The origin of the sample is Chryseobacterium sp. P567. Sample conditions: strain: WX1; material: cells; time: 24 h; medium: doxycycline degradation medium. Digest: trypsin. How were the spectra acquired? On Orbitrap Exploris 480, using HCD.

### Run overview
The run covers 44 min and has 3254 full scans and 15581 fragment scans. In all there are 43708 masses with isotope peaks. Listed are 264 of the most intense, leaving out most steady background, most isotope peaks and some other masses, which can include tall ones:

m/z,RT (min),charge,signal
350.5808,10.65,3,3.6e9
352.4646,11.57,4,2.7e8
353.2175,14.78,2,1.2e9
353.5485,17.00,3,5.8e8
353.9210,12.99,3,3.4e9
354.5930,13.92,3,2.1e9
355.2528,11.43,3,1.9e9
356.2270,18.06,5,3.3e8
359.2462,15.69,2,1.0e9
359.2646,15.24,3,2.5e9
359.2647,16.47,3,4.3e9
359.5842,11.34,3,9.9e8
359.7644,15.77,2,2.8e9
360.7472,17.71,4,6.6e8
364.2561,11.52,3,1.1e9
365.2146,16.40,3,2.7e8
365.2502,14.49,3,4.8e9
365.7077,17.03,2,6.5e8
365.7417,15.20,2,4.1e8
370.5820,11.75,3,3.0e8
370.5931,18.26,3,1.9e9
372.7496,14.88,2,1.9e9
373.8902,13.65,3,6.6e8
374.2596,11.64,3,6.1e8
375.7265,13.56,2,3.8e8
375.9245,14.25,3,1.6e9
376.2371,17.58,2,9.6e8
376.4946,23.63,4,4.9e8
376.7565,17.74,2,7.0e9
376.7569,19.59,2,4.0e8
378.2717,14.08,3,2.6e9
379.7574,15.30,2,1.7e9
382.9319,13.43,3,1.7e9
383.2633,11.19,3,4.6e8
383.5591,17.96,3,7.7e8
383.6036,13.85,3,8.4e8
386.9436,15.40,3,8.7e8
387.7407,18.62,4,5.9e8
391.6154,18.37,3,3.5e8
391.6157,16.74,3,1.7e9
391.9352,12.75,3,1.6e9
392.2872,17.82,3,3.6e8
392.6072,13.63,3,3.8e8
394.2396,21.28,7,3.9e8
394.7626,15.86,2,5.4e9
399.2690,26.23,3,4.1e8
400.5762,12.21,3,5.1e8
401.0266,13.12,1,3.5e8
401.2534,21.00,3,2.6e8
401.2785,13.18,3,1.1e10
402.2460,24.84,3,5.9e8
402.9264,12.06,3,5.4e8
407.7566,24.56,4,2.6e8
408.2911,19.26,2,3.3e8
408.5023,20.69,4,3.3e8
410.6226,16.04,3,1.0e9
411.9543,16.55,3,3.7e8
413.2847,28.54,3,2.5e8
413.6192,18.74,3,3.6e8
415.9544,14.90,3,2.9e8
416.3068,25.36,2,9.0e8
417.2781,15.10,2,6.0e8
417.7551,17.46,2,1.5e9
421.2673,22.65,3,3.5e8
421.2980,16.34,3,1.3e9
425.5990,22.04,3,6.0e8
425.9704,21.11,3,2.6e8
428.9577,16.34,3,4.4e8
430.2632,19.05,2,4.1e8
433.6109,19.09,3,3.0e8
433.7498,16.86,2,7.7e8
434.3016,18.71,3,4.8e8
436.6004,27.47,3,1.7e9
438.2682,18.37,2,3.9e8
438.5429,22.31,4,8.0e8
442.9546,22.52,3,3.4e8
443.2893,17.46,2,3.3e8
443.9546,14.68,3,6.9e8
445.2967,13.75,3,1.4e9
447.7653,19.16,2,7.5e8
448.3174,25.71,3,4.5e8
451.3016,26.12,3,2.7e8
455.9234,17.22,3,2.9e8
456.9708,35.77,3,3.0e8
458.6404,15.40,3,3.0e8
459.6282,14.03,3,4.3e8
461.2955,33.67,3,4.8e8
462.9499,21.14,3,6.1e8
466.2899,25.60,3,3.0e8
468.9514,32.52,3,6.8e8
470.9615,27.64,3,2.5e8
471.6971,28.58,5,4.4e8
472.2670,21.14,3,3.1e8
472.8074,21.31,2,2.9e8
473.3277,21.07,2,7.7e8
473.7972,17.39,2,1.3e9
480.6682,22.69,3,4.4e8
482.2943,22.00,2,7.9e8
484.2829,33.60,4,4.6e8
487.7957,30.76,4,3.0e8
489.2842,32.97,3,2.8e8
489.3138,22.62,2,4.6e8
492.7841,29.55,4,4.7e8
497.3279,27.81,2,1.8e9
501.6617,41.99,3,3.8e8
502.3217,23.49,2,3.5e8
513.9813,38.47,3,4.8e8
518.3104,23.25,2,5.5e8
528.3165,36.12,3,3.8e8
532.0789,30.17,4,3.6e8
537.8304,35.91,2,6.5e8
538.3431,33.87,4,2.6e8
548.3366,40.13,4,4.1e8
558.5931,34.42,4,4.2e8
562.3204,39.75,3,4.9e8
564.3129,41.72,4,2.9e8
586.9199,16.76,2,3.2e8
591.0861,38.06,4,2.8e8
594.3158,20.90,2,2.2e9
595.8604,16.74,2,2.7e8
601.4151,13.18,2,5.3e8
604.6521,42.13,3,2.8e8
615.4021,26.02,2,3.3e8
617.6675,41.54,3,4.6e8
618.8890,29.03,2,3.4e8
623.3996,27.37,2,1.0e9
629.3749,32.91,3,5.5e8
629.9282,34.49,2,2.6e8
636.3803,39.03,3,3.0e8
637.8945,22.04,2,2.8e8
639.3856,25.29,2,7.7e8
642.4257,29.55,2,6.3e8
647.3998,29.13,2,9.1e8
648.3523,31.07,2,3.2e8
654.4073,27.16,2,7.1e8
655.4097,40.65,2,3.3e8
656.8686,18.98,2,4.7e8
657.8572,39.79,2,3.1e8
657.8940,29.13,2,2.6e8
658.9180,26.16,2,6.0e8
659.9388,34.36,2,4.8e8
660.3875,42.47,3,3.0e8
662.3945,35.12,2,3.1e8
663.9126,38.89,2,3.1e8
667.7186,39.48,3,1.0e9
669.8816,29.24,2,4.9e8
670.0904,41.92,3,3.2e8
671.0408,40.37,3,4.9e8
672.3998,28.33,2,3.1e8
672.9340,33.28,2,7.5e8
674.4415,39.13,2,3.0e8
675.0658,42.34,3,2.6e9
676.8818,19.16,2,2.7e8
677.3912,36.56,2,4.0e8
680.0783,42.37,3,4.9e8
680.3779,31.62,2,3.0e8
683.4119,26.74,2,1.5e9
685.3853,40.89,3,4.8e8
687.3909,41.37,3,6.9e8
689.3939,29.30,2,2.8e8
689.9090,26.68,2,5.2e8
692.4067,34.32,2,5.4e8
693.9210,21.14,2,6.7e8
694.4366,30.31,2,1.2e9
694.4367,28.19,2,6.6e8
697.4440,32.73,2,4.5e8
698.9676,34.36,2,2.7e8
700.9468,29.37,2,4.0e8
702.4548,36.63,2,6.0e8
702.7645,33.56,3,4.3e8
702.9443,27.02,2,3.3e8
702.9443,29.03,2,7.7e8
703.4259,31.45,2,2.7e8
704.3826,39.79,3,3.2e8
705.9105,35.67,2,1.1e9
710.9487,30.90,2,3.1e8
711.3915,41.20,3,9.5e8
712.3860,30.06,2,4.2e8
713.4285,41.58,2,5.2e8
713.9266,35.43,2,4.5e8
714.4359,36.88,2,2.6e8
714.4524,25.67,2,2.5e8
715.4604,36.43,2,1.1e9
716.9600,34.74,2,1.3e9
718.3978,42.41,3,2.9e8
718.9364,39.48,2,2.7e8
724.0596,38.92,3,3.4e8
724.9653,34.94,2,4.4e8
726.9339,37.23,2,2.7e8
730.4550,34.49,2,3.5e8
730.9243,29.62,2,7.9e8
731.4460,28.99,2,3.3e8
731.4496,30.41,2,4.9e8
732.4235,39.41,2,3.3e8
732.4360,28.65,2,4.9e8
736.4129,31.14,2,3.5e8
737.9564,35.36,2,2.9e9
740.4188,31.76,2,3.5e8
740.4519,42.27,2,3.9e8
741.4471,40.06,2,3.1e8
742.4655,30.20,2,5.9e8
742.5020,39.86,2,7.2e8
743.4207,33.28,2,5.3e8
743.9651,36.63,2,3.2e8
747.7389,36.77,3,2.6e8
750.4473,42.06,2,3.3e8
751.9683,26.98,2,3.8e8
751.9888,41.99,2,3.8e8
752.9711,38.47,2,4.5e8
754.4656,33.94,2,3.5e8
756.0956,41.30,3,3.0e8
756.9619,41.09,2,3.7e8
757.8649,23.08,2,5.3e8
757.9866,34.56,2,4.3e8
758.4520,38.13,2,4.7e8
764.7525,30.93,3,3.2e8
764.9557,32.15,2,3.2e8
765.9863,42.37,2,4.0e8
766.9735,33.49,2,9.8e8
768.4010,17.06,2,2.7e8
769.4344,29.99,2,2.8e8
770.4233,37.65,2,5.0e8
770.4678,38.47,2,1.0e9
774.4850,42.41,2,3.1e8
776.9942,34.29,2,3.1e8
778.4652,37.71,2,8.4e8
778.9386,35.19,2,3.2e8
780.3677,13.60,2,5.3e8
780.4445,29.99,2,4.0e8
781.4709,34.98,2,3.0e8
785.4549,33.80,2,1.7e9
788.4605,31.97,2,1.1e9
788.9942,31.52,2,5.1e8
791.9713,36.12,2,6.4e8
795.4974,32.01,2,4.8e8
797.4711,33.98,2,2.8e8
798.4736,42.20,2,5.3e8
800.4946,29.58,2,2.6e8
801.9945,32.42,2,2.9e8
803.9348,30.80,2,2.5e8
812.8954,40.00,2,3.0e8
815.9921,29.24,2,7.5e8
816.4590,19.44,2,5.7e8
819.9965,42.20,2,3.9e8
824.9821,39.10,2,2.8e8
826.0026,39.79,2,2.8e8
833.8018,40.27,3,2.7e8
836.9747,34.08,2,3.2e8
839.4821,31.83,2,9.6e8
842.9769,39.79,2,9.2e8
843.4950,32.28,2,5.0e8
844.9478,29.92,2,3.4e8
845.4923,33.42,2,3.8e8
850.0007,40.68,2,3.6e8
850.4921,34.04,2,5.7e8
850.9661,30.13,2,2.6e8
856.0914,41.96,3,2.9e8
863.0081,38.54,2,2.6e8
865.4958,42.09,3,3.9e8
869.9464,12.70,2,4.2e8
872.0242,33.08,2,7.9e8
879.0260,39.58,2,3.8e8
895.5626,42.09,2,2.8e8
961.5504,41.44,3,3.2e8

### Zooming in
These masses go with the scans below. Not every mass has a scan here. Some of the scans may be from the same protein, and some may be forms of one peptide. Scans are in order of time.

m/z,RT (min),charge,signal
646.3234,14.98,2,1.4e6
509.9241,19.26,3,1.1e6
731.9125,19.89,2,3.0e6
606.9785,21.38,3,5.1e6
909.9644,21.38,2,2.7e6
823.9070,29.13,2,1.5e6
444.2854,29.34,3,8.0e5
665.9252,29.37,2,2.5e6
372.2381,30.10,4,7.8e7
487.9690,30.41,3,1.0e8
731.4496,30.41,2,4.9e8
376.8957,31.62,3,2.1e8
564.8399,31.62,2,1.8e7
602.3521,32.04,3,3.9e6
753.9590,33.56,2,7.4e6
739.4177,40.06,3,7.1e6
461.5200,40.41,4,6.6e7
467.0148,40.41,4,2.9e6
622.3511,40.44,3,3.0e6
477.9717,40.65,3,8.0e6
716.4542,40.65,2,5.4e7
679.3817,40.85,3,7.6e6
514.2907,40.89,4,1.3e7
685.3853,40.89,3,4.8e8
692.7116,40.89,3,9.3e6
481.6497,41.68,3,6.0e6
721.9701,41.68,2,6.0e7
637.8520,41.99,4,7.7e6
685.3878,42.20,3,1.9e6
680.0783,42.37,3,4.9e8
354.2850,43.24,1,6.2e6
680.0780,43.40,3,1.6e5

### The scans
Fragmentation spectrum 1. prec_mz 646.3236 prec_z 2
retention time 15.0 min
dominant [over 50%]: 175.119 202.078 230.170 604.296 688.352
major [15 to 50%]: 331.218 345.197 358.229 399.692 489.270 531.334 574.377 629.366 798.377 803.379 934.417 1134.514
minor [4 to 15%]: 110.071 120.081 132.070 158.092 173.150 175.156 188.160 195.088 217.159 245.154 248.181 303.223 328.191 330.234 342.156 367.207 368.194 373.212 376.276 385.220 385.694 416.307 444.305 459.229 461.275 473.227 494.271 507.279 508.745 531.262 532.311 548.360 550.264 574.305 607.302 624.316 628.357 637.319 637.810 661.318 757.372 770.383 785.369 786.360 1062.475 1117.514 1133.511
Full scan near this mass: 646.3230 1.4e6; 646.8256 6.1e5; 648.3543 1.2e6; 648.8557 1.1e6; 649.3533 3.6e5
Top hit: (tmt)-QMN(deam)GHFATR
Confidence in the match: firm
Annotated peaks: y6 (688.352), b3 (604.296), whole tag (230.170), y1 (175.119), b5 2+ (399.692), b1 (358.229), y7 (803.379), y8 (934.417), b5 (798.377), b2 (489.270), imm(H) (110.071), b4 (661.318), y1-NH3 (158.092), b6 2+ (473.227), p-NH3 2+ (637.810), a1 (330.234), b7 2+ (508.745), p-H2O 2+ (637.319), imm(F) (120.081), b8-H2O 2+ (550.264), y7-NH3 (786.360), y7-H2O (785.369), int GHF (342.156), y4 (494.271), a5 (770.383), a2 (461.275), int GH (195.088)

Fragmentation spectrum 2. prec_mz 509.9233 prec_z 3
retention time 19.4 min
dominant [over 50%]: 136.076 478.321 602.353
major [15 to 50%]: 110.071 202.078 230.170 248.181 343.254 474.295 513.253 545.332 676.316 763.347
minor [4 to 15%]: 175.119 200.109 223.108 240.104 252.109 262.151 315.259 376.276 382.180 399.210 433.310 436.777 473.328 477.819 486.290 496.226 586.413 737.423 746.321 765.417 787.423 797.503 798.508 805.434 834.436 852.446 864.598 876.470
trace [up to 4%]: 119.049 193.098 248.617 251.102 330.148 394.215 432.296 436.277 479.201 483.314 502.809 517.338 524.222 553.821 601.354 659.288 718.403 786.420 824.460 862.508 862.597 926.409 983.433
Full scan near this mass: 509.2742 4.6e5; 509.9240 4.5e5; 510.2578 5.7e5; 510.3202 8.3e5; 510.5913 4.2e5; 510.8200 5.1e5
Top hit: (tmt)-IMAGYSYNHSR
Confidence in the match: firm
Annotated peaks: imm(Y) (136.076), b4 (602.353), y6 (763.347), y4 (513.253), imm(H) (110.071), whole tag (230.170), b2 (474.295), b1 (343.254), b3 (545.332), y5 (676.316), b5 (765.417), y3 (399.210), a5 (737.423), int YS-CO (223.108), y1 (175.119), y2 (262.151), b6 (852.446), y6 2+ (382.180), y6-NH3 (746.321), a1 (315.259), b6-H2O (834.436), y3 2+ (200.109), int NH (252.109), y4-NH3 (496.226), y4-NH3 2+ (248.617), y5-NH3 (659.288), y8 (983.433), a6 (824.460), a3 (517.338), int YS (251.102), y7 (926.409), y5-NH3 2+ (330.148)

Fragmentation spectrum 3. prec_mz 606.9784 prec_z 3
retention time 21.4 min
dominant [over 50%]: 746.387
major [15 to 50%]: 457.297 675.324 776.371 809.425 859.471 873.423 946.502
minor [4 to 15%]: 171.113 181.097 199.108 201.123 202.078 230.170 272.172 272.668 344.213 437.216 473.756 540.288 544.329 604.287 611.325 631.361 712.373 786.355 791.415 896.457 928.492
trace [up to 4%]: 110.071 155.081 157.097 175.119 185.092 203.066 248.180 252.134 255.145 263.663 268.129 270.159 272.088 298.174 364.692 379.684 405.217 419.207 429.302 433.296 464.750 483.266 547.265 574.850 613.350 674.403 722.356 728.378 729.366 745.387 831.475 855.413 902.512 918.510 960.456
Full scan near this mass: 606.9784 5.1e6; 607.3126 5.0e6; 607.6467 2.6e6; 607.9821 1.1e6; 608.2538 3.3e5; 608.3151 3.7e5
Top hit: (tmt)-NISSDISPTAGQM(ox)PR
Confidence in the match: firm
Annotated peaks: b5 (746.387), y8-CH4SO (809.425), b7 (946.502), y6 (675.324), b6 (859.471), y8 (873.423), b2 (457.297), y7 (776.371), y5 (604.287), y6-CH4SO (611.325), y7-CH4SO (712.373), y5-CH4SO (540.288), y8 2+ (437.216), int PT-CO (171.113), b3 (544.329), b1 (344.213), y9-CH4SO (896.457), b4 (631.361), b7-H2O (928.492), int PT (199.108), int PT-H2O (181.097), y2 (272.172), whole tag (230.170), int IS (201.123), a2 (429.302), a7 (918.510), y2-NH3 (255.145), y9 (960.456), y8-H2O (855.413), a6 (831.475), b5-H2O (728.378), int SD (203.066), int SP-CO (157.097), y4 (547.265), int SP (185.092), b4-H2O (613.350), y8-CH4SO 2+ (405.217), y3 (419.207), b5-NH3 (729.366), y4-CH4SO (483.266), y7-H2O 2+ (379.684), int ISP (298.174), y1 (175.119)

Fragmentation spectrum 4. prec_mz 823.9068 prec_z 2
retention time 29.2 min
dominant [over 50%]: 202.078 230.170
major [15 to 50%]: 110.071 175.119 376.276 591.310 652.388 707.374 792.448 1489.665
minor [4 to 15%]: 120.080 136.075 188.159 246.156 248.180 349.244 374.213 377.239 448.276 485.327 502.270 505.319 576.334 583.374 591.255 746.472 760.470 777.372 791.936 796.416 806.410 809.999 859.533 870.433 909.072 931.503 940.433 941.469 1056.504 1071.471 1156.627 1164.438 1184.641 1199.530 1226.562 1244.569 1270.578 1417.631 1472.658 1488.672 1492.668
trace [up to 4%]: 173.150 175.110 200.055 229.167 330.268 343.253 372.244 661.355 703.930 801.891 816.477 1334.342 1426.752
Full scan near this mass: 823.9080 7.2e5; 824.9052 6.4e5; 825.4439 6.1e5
Top hit: (tmt)-FAQMYADTSVER
Confidence in the match: firm
Annotated peaks: whole tag (230.170), y5 (591.310), y1 (175.119), b4 (707.374), b7 (1056.504), b2 (448.276), a1 (349.244), y11 (1270.578), b3 (576.334), b1 (377.239), y9 (1071.471), imm(Y) (136.075), b5 (870.433), y8 (940.433), b6 (941.469), imm(F) (120.080), b9 (1244.569), y7 (777.372), y10 (1199.530), b9-H2O (1226.562)

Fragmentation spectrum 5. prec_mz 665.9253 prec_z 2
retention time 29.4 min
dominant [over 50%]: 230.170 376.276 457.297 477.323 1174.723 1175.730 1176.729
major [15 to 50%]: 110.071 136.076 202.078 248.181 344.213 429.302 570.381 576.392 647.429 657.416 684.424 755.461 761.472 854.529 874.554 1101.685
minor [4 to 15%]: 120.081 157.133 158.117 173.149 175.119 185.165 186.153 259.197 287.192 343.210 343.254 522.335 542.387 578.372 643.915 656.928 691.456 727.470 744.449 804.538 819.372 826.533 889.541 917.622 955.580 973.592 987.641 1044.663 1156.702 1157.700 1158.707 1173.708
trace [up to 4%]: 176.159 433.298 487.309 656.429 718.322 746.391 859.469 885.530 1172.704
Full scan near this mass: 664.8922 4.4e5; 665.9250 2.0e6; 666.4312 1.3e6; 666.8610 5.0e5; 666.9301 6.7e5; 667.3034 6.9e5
Top hit: (tmt)-GGLINAVTK(tmt)
Confidence in the match: firm
Annotated peaks: whole tag (230.170), y2 (477.323), y1 (376.276), b3 (457.297), y5 (761.472), b7 (854.529), b6 (755.461), b5 (684.424), b4 (570.381), a3 (429.302), p-NH3 2+ (657.416), y4 (647.429), y3 (576.392), y6 (874.554), b2 (344.213), b8 (955.580), a4 (542.387), b1 (287.192), a6 (727.470), y8 (1044.663), a7 (826.533), y5-NH3 (744.449), y7 (987.641), a1 (259.197), a5 (656.429)

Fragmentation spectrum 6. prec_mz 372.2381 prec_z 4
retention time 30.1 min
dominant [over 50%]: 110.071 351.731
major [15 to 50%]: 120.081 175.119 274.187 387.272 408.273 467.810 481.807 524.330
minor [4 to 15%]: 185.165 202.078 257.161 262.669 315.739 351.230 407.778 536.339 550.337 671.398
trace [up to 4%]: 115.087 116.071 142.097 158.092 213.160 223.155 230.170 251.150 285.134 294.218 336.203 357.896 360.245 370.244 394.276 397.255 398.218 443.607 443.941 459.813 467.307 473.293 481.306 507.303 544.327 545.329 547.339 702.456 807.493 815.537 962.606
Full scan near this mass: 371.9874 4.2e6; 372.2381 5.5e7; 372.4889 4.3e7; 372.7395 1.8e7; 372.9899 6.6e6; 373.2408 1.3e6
Top hit: (tmt)-K(tmt)DIFHLVR
Confidence in the match: firm
Annotated peaks: b2 2+ (351.731), imm(H) (110.071), y3 (387.272), b3 2+ (408.273), imm(F) (120.081), b4 2+ (481.807), y1 (175.119), y2 (274.187), y4 (524.330), y4 2+ (262.669), int LV-CO (185.165), y5 (671.398), b5 2+ (550.337), y2-NH3 (257.161), whole tag (230.170), int HL (251.150), y1-NH3 (158.092), int LV (213.160), int HL-CO (223.155), b1 2+ (294.218), y3-NH3 (370.244), b2 (702.456), y5 2+ (336.203), int FH (285.134), y4-NH3 (507.303), b3 (815.537), b4 (962.606), b4-NH3 2+ (473.293), int IFH (398.218)

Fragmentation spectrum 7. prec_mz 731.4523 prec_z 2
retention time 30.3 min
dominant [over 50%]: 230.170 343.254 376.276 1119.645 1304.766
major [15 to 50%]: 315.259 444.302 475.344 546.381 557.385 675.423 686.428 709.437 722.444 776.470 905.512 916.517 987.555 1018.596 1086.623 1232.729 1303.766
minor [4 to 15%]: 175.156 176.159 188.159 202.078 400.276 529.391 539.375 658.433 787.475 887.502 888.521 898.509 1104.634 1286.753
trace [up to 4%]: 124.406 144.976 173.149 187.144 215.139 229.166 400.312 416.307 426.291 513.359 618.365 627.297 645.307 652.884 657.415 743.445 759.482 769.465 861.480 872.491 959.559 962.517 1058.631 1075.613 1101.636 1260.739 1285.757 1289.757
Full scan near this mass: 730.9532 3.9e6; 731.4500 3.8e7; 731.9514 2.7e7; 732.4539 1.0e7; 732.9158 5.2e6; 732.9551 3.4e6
Top hit: (tmt)-ITLETEAVK(tmt)
Confidence in the match: firm
Annotated peaks: whole tag (230.170), y8 (1119.645), b1 (343.254), y1 (376.276), b7 (987.555), a1 (315.259), b4 (686.428), y5 (776.470), y3 (546.381), b6 (916.517), b2 (444.302), y6 (905.512), b8 (1086.623), y2 (475.344), p-H2O 2+ (722.444), y7 (1018.596), b3 (557.385), y4 (675.423), b5 (787.475), a4 (658.433), a6 (888.521), a3 (529.391), b6-H2O (898.509), b3-H2O (539.375), y6-H2O (887.502), b2-H2O (426.291), a7 (959.559), a2 (416.307), y8-H2O (1101.636), a8 (1058.631), a5 (759.482), int TL (215.139), y4-H2O (657.415), b5-H2O (769.465), int TL-CO (187.144)

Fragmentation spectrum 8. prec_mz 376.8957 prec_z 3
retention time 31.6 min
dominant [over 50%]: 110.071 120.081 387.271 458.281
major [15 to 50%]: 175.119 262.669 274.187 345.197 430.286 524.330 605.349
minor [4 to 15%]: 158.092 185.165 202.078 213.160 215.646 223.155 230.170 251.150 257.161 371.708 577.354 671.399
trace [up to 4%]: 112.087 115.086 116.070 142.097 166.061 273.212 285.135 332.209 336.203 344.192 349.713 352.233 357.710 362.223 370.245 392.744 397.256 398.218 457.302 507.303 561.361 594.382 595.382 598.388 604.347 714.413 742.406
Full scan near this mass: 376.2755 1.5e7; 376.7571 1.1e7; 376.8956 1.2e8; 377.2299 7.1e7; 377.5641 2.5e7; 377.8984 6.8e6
Relative to scan 6, this peptide measures about 357.26 Da lighter. The peaks in common include scan 6's y1, y2, y3, y4, y4 2+, y5 and y5 2+. Shifted by that mass, divided by the ion's charge: that scan's b2 to 345.197 (b1 here), b3 to 458.281 (b2 here), b4 to 605.349 (b3 here), b5 2+ to 371.708 (b4 2+ here).
Top hit: (tmt)-DIFHLVR
Confidence in the match: firm
Annotated peaks: imm(H) (110.071), imm(F) (120.081), y3 (387.271), b2 (458.281), b1 (345.197), b3 (605.349), y4 (524.330), y1 (175.119), a2 (430.286), y4 2+ (262.669), y2 (274.187), a3 (577.354), int LV-CO (185.165), int HL (251.150), int HL-CO (223.155), y2-NH3 (257.161), y5 (671.399), b4 2+ (371.708), whole tag (230.170), int LV (213.160), y1-NH3 (158.092), y4-NH3 (507.303), y3-NH3 (370.245), y5 2+ (336.203), int FH (285.135), b4 (742.406), int IFH (398.218), imm(R-NH3) (112.087), y6 2+ (392.744), a4 (714.413)

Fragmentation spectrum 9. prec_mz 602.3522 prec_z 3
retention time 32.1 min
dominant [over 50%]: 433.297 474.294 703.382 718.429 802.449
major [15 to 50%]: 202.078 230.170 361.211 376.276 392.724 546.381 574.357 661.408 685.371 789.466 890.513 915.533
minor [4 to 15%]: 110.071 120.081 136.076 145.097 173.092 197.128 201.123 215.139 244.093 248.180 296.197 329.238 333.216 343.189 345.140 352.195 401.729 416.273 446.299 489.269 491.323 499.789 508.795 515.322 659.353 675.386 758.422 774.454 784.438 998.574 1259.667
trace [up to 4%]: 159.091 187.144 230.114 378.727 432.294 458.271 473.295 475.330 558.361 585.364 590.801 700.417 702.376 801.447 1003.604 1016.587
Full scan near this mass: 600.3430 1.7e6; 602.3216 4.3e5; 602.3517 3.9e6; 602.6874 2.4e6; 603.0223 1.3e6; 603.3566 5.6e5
Top hit: (tmt)-VSGQ(deam)TVITAGDLGK(tmt)
Confidence in the match: good
Annotated peaks: y2 (433.297), b6 (802.449), b5 (703.382), y5 (718.429), whole tag (230.170), y3 (546.381), y1 (376.276), b5-H2O (685.371), b7 (915.533), y4 (661.408), y7 (890.513), y6 (789.466), b6-H2O (784.438), int TA (173.092), int TA-CO (145.097), a6 (774.454), int IT-H2O (197.128), int TAGD (345.140), int AGD (244.093), int IT (215.139), b2 (416.273), a5 (675.386), b11 (1259.667), b8-H2O (998.574), b1 (329.238), int TV (201.123), y5-H2O (700.417), b8 (1016.587), int TAG (230.114), int IT-CO (187.144), b3 (473.295), y8 (1003.604)

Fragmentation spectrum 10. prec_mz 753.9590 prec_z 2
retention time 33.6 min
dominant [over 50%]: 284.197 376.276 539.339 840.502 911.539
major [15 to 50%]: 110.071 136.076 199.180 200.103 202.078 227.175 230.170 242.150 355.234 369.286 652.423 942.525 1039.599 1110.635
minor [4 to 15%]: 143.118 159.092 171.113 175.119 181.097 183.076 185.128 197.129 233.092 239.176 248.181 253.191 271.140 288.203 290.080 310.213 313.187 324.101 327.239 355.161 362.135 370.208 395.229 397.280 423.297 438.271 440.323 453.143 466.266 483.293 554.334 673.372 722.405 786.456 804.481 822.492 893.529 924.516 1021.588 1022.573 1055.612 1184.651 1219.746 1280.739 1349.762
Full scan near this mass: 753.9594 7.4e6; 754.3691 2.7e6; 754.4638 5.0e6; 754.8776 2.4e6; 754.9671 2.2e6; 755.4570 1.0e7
Top hit: LLGLAQASTIYK(tmt)
Confidence in the match: firm
Annotated peaks: y2 (539.339), y5 (840.502), b3 (284.197), y6 (911.539), y1 (376.276), whole tag (230.170), y3 (652.423), y8 (1110.635), y7 (1039.599), a2 (199.180), b2 (227.175), int GLA (242.150), int LGLA (355.234), int AQ (200.103), a4 (369.286), imm(Y) (136.076), y7-NH3 (1022.573), int LG (171.113), int LG-CO (143.118), int LAQ (313.187), y10 (1280.739), y7-H2O (1021.588), int AQA (271.140), int GLAQ (370.208), b4 (397.280), int LA (185.128), y6-H2O (893.529), y5-H2O (822.492)

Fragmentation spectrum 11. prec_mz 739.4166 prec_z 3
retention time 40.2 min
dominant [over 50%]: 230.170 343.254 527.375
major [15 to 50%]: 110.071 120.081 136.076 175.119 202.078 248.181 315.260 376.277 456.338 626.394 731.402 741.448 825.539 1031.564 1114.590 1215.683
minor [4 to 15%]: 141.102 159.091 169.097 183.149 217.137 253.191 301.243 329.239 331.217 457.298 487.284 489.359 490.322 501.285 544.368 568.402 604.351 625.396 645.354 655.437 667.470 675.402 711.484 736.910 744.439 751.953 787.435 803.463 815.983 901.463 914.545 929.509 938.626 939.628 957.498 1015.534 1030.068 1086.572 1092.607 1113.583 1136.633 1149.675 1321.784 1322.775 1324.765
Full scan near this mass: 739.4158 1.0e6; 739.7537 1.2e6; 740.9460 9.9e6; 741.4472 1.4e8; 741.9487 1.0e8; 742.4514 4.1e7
Top hit: (tmt)-EFRPLEPGFGLTIGNALR
Confidence in the match: tentative
Annotated peaks: whole tag (230.170), imm(F) (120.081), y1 (175.119), y12 (1215.683), b12 2+ (787.435), b15 2+ (929.509), b6 2+ (501.285), a1 (331.217), y7 (744.439), b3-NH3 (645.354), b11 2+ (736.910), y9 (914.545)

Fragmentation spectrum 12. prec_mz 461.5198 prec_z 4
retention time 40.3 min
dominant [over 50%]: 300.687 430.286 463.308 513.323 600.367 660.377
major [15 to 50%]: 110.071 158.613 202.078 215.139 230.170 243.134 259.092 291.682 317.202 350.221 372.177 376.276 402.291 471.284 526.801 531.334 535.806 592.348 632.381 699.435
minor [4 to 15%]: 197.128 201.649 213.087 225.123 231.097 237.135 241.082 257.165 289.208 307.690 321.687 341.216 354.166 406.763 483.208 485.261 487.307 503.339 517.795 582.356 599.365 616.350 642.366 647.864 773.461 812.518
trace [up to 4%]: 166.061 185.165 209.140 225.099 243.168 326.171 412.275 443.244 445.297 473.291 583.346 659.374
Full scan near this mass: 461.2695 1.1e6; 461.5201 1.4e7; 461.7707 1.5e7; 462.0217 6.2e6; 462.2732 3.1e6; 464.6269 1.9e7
Top hit: (tmt)-SLTELEELVHSK(tmt)
Confidence in the match: firm
Annotated peaks: y2 (463.308), y3 (600.367), b4 (660.377), y3 2+ (300.687), b2 (430.286), b3-H2O (513.323), b1 (317.202), imm(H) (110.071), b3 (531.334), y7 2+ (535.806), int ELE (372.177), int EE (259.092), y1 (376.276), int EL (243.134), y4 (699.435), y7-H2O 2+ (526.801), y3-H2O 2+ (291.682), y6 2+ (471.284), int LT (215.139), y4 2+ (350.221), a4 (632.381), whole tag (230.170), y8 2+ (592.348), a2 (402.291), y5 2+ (406.763), b4-H2O (642.366), int LT-H2O (197.128), int ELE-H2O (354.166), y3-H2O (582.356), int VH (237.135), int EE-H2O (241.082), b5 (773.461), int TE (231.097), y9-H2O 2+ (647.864), a3 (503.339), a1 (289.208), int LEEL (485.261), int TE-H2O (213.087), y5 (812.518), y4-H2O 2+ (341.216), int EL-H2O (225.123), y2-H2O (445.297), int HS (225.099), b2-H2O (412.275), y3-NH3 (583.346), int VH-CO (209.140)

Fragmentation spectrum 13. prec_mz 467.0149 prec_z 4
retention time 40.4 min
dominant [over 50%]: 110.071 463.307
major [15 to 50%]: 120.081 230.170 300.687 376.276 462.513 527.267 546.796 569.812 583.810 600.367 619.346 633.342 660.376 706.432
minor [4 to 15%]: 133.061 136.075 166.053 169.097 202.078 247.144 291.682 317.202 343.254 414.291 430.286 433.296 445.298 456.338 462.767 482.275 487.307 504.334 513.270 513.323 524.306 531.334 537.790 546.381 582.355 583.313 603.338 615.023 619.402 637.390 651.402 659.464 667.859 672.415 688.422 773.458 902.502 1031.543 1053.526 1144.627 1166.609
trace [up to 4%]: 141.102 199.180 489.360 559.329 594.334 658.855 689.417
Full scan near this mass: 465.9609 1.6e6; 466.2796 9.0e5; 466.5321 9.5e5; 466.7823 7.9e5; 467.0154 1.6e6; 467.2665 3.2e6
Compared with scan 12, the neutral mass is about 21.98 Da heavier. The peaks in common include scan 12's b2, b3, b4, b5, y1, y2, y3 and y3 2+. Shifted by that mass, divided by the ion's charge: scan 12's y6 2+ to 482.275, y7 2+ to 546.796, y8 2+ to 603.338.
Top hit: (tmt)-SLTELEELVHSK(tmt) with a sodium ion in place of a proton (+21.982 Da); the site is not settled
Confidence in the match: good
Annotated peaks: imm(H) (110.071), y2 (463.307), y1 (376.276), whole tag (230.170), b4 (660.376), y3 2+ (300.687), p-H2O 4+ (462.513), y3 (600.367), y7 2+ (546.796), y8 2+ (603.338), b2 (430.286), y3-H2O 2+ (291.682), p-H2O 4+ 13C (462.767), b8 (1166.609), y6 2+ (482.275), b1 (317.202), b3 (531.334), y9 2+ (667.859), y7-H2O 2+ (537.790), b3-H2O (513.323), b6 (902.502), b7 (1053.526), y2-H2O (445.298), y3-H2O (582.355), b5 (773.458), y9-H2O 2+ (658.855), y8-H2O 2+ (594.334)

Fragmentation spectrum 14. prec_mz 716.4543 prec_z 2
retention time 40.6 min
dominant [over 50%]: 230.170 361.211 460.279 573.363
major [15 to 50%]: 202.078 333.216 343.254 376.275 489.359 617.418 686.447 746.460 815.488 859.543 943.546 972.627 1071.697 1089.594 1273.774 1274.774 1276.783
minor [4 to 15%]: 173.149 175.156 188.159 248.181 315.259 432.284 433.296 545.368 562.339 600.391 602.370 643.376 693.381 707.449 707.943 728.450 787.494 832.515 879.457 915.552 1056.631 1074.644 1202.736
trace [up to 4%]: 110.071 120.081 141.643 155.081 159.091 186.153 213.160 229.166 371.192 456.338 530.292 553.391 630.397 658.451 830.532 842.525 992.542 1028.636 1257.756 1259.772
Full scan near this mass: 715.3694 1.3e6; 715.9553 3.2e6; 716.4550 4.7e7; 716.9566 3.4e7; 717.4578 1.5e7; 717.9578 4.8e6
Top hit: (tmt)-MVLLEQLK(tmt)
Confidence in the match: firm
Annotated peaks: whole tag (230.170), b2 (460.279), b3 (573.363), b1 (361.211), y1 (376.275), y6 (972.627), y5 (859.543), y4 (746.460), b5 (815.488), b4 (686.447), b6 (943.546), y3 (617.418), y7 (1071.697), y2 (489.359), a1 (333.216), b7 (1056.631), a2 (432.284), p-NH3 2+ (707.943), y3-NH3 (600.391), a6 (915.552), a3 (545.368), y4-H2O (728.450), p-H2O 2+ (707.449), a5 (787.494), a4 (658.451), int LEQ (371.192), int VL (213.160), y5-NH3 (842.525), a7 (1028.636)

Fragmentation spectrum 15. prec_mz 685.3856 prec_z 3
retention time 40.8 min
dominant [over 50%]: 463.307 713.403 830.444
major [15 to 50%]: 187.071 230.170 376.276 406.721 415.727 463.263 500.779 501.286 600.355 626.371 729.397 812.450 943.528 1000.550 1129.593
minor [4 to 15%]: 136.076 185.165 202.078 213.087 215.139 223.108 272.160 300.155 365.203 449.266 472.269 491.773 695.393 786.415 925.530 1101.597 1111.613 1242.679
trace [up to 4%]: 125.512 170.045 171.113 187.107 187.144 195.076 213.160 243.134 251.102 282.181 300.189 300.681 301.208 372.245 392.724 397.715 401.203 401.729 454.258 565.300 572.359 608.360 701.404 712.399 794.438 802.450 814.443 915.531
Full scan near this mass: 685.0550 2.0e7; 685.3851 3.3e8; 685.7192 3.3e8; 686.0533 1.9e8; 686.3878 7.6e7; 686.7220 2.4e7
Top hit: (tmt)-AAEVETLGELVSYSK(tmt)
Confidence in the match: firm
Annotated peaks: y4 (713.403), y2 (463.307), b6 (830.444), b5 (729.397), y3 (626.371), b9 (1129.593), y1 (376.276), b4 (600.355), b3 (501.286), b8 (1000.550), b7 (943.528), int GE (187.071), whole tag (230.170), int AEV (300.155), imm(Y) (136.076), int TL (215.139), int LV-CO (185.165), int TLG (272.160), y4-H2O (695.393), b10 (1242.679), a9 (1101.597), int SY-CO (223.108), y8 (1111.613), int TL-CO (187.144), int VS (187.107), int LG (171.113), b2 (372.245), int ETLG (401.203), a6 (802.450), int EL (243.134), b1 (301.208), int LV (213.160), a5 (701.404), a7 (915.531), a4 (572.359), int SY (251.102), y3-H2O (608.360)

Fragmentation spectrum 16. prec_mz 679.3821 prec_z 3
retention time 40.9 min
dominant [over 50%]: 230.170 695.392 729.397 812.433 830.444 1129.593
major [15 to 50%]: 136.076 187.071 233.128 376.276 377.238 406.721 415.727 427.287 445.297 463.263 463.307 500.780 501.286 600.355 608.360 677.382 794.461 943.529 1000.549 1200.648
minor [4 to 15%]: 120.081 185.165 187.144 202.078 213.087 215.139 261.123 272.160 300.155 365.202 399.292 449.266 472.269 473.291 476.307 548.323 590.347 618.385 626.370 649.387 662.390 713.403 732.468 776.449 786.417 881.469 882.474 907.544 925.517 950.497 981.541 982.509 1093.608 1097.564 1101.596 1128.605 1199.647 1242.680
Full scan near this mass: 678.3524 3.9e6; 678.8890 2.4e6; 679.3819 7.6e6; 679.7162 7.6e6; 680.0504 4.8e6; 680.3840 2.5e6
Top hit: not identified

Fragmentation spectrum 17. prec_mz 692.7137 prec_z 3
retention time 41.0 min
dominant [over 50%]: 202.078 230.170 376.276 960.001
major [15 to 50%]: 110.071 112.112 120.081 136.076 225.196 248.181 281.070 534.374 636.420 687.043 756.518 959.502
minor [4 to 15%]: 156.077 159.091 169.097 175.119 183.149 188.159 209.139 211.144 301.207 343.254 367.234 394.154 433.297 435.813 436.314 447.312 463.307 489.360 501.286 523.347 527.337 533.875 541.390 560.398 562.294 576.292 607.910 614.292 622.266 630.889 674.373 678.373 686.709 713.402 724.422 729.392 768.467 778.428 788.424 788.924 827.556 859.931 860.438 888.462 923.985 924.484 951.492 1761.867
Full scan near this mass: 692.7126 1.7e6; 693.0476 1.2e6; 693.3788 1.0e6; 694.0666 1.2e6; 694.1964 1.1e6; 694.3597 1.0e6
Top hit: (tmt)-AAEVETLGELVSYSK(tmt) + a sodium ion in place of a proton (+21.982 Da) (site open)
Confidence in the match: tentative
Annotated peaks: whole tag (230.170), y1 (376.276), imm(Y) (136.076), p-H2O 3+ 13C (687.043), b1 (301.207), b3 (501.286), y14 2+ (888.462), y4 (713.402), y10 2+ (674.373), y12 2+ 13C (788.924), b5 (729.392), y12 2+ (788.424), y2 (463.307), p-H2O 3+ (686.709)

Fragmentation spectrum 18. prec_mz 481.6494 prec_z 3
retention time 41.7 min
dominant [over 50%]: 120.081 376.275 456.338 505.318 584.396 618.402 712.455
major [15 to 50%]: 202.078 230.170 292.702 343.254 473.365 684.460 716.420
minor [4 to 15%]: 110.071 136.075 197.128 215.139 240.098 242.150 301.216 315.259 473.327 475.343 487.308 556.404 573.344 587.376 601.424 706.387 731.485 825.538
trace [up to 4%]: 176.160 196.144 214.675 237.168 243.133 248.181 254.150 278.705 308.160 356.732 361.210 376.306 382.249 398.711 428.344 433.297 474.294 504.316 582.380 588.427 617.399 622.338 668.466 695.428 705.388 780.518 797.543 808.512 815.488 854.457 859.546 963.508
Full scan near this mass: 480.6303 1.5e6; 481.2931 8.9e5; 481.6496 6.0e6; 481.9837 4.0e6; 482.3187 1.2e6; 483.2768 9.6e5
Top hit: (tmt)-ILQQILEK(tmt)
Confidence in the match: firm
Annotated peaks: y3 (618.402), y2 (505.318), b4 (712.455), b3 (584.396), b2 (456.338), y1 (376.275), b1 (343.254), whole tag (230.170), a4 (684.460), y4 (731.485), y2-H2O (487.308), a1 (315.259), b5 (825.538), a3 (556.404), int LE-CO (215.139), int LQ (242.150), b4-NH3 (695.428), a5 (797.543), a2 (428.344), b5-NH3 (808.512), int LE (243.133), y5 (859.546)

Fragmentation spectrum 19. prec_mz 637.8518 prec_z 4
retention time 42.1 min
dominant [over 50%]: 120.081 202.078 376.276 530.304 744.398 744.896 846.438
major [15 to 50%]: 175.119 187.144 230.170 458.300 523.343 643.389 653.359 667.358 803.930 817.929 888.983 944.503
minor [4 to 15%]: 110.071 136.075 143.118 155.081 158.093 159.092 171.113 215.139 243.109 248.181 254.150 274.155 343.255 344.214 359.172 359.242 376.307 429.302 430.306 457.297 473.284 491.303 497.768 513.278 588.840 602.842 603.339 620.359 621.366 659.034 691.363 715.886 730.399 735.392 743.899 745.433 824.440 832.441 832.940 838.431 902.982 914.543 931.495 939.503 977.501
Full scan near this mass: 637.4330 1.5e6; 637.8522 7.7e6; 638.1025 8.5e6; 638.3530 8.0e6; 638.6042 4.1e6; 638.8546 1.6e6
Top hit: (tmt)-GQFEFRPLEPGFGLTIGNALR
Confidence in the match: firm
Annotated peaks: y5 (530.304), imm(F) (120.081), b13 2+ (846.438), b11 2+ 13C (744.896), b11 2+ (744.398), b9 2+ (667.358), y6 (643.389), whole tag (230.170), b12 2+ (817.929), int LT-CO (187.144), y1 (175.119), b15-H2O 2+ (944.503), b14 2+ (902.982), y9 (914.543), int GL-CO (143.118), int LT (215.139), b6-NH3 (977.501), y4 (473.284), b11-H2O 2+ (735.392), b6 2+ (497.768), int GNA (243.109), b4 (691.363), b8 2+ 13C (603.339), b5 (838.431), int PG (155.081), b8 2+ (602.842), b10 2+ (715.886), int PGFG (359.172), y5-NH3 (513.278), y1-NH3 (158.093), int GL (171.113), y3 (359.242)

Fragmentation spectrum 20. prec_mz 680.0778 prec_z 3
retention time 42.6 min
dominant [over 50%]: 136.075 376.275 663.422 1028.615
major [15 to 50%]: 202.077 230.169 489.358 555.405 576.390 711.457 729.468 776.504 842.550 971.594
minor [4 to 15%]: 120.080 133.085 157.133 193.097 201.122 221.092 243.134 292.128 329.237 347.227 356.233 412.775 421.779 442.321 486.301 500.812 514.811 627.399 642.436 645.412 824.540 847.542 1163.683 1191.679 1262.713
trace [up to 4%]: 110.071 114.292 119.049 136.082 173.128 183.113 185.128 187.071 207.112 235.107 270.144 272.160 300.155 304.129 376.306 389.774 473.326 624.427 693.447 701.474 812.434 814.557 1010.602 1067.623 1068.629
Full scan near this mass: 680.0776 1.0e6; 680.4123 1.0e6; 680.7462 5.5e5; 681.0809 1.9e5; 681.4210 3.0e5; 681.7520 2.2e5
Top hit: (tmt)-VLLSSLEGYAISSIK(tmt)
Confidence in the match: firm
Annotated peaks: imm(Y) (136.075), y4 (663.422), y1 (376.275), b8 (1028.615), y3 (576.390), b5 (729.468), y2 (489.358), y5 (776.504), b5-H2O (711.457), whole tag (230.169), b6 (842.550), b7 (971.594), b3 (555.405), b4 (642.436), b2 (442.321), y6 (847.542), b10 (1262.713), b6-H2O (824.540), b9 (1191.679), int GY-CO (193.097), int AI-CO (157.133), b1 (329.237), int LS (201.122), int GY (221.092), int LE (243.134), a9 (1163.683), int GYA (292.128), y4-H2O (645.412), int LS-CO (173.128), b4-H2O (624.427), y7 (1010.602), int EG (187.071), y8 13C (1068.629), a6 (814.557), int AI (185.128), int LS-H2O (183.113), a5 (701.474), int YA (235.107), y8 (1067.623), int LEG (300.155), int YA-CO (207.112), int AIS (272.160)

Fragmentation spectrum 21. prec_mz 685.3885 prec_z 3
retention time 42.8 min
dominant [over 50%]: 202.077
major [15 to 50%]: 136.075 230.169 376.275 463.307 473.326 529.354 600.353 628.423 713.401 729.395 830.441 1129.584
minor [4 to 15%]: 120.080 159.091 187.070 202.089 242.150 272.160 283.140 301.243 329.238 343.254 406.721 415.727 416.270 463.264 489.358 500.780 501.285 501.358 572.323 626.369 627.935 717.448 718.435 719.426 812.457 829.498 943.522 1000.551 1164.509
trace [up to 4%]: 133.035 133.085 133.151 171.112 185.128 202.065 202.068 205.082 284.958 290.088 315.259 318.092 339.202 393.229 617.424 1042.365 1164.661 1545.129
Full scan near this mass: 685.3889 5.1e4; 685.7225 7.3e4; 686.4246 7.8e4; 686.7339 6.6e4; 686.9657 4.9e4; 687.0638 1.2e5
Same precursor as scan 15, but 2 min later. Shared peaks include that scan's b6, b7, b8, b9, y1, y2, y3 and y4.
Top hit: (tmt)-AAEVETLGELVSYSK(tmt)
Confidence in the match: firm
Annotated peaks: whole tag (230.169), y4 (713.401), y1 (376.275), y2 (463.307), b9 (1129.584), b6 (830.441), b5 (729.395), b4 (600.353), imm(Y) (136.075), y3 (626.369), b3 (501.285), b8 (1000.551), b7 (943.522), int TLG (272.160)

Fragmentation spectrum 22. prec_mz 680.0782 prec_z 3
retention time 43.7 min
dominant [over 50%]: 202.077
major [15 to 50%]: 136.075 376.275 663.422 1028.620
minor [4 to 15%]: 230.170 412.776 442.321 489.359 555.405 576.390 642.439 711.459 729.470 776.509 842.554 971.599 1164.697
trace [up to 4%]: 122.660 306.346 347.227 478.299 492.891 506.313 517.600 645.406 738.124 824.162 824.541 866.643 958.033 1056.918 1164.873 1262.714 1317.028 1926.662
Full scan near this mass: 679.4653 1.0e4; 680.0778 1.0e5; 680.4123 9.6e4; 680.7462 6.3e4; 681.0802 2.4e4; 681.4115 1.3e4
The same precursor as scan 20. Shared peaks include that scan's b7, b8, b10, y1, y2, y3, y4 and y5.
Top hit: (tmt)-VLLSSLEGYAISSIK(tmt)
Confidence in the match: firm
Annotated peaks: imm(Y) (136.075), y4 (663.422), b8 (1028.620), y1 (376.275), y3 (576.390), b5 (729.470), y2 (489.359), whole tag (230.170), y5 (776.509), b3 (555.405), b5-H2O (711.459), b7 (971.599), b4 (642.439), b6 (842.554), b2 (442.321), y4-H2O (645.406), b10 (1262.714), b6-H2O (824.541)

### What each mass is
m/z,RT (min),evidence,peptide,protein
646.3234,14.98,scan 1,(tmt)-QMN(deam)GHFATR,Transketolase (A0A411DMD5)
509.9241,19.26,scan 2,(tmt)-IMAGYSYNHSR,TonB-dependent siderophore receptor (A0A411DMP3)
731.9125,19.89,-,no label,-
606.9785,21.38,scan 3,(tmt)-NISSDISPTAGQM(ox)PR,Transketolase (A0A411DMD5)
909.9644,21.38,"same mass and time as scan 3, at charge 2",(tmt)-NISSDISPTAGQM(ox)PR,Transketolase (A0A411DMD5)
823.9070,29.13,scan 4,(tmt)-FAQMYADTSVER,Transketolase (A0A411DMD5)
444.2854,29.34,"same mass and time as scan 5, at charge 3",(tmt)-GGLINAVTK(tmt),TonB-dependent siderophore receptor (A0A411DMP3)
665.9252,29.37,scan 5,(tmt)-GGLINAVTK(tmt),TonB-dependent siderophore receptor (A0A411DMP3)
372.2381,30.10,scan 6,(tmt)-K(tmt)DIFHLVR,Transketolase (A0A411DMD5)
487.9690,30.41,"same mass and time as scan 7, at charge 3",(tmt)-ITLETEAVK(tmt),rpoA
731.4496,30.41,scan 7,(tmt)-ITLETEAVK(tmt),rpoA
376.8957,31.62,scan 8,(tmt)-DIFHLVR,Transketolase (A0A411DMD5)
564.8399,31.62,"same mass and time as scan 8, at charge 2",(tmt)-DIFHLVR,Transketolase (A0A411DMD5)
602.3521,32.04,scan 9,(tmt)-VSGQ(deam)TVITAGDLGK(tmt),rpoA
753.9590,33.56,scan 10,LLGLAQASTIYK(tmt),Transketolase (A0A411DMD5)
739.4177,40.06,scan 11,(tmt)-EFRPLEPGFGLTIGNALR (only a guess),"rpoA, if the peptide is right"
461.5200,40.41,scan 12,(tmt)-SLTELEELVHSK(tmt),rpoA
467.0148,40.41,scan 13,(tmt)-SLTELEELVHSK(tmt) + a sodium ion in place of a proton (+21.982 Da) (site open),rpoA
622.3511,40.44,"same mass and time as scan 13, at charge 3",(tmt)-SLTELEELVHSK(tmt) + a sodium ion in place of a proton (+21.982 Da) (site open),rpoA
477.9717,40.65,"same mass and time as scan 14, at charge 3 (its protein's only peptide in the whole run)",(tmt)-MVLLEQLK(tmt),Type III effector (A0A411DQP4) (rests on one peptide)
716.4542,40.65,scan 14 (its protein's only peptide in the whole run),(tmt)-MVLLEQLK(tmt),Type III effector (A0A411DQP4) (rests on one peptide)
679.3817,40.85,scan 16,no label,-
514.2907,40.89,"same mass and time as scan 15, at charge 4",(tmt)-AAEVETLGELVSYSK(tmt),rpoA
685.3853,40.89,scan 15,(tmt)-AAEVETLGELVSYSK(tmt),rpoA
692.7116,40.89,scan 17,(tmt)-AAEVETLGELVSYSK(tmt) with a sodium ion in place of a proton (+21.982 Da) (unlocalised) (only a guess),"rpoA, if the peptide is right"
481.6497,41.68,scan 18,(tmt)-ILQQILEK(tmt),Transketolase (A0A411DMD5)
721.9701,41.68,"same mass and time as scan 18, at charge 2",(tmt)-ILQQILEK(tmt),Transketolase (A0A411DMD5)
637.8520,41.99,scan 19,(tmt)-GQFEFRPLEPGFGLTIGNALR,rpoA
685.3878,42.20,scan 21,(tmt)-AAEVETLGELVSYSK(tmt),rpoA
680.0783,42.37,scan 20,(tmt)-VLLSSLEGYAISSIK(tmt),rpoA
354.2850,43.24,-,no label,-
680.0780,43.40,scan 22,(tmt)-VLLSSLEGYAISSIK(tmt),rpoA

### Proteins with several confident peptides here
- Scans 1, 3, 4, 6, 8, 10 and 18: 7 peptides of Transketolase (EU348_10100, A0A411DMD5, Chryseobacterium indologenes). These scans cover residues 94-105, 113-121, 137-163, 408-415 and 745-752 of its 810 residues.
- Scans 2 and 5: 2 peptides of TonB-dependent siderophore receptor (EU348_10515, A0A411DMP3, Chryseobacterium indologenes). These scans cover residues 238-246 and 695-705 of its 822 residues.
- Scans 7, 9, 12, 13, 15, 19, 20, 21 and 22: 6 peptides of DNA-directed RNA polymerase subunit alpha (rpoA, A0A411DNM4, Chryseobacterium indologenes). These scans cover residues 22-42, 44-58, 104-117, 233-241, 276-290 and 303-314 of its 331 residues. Scans 11 and 17 may belong here too.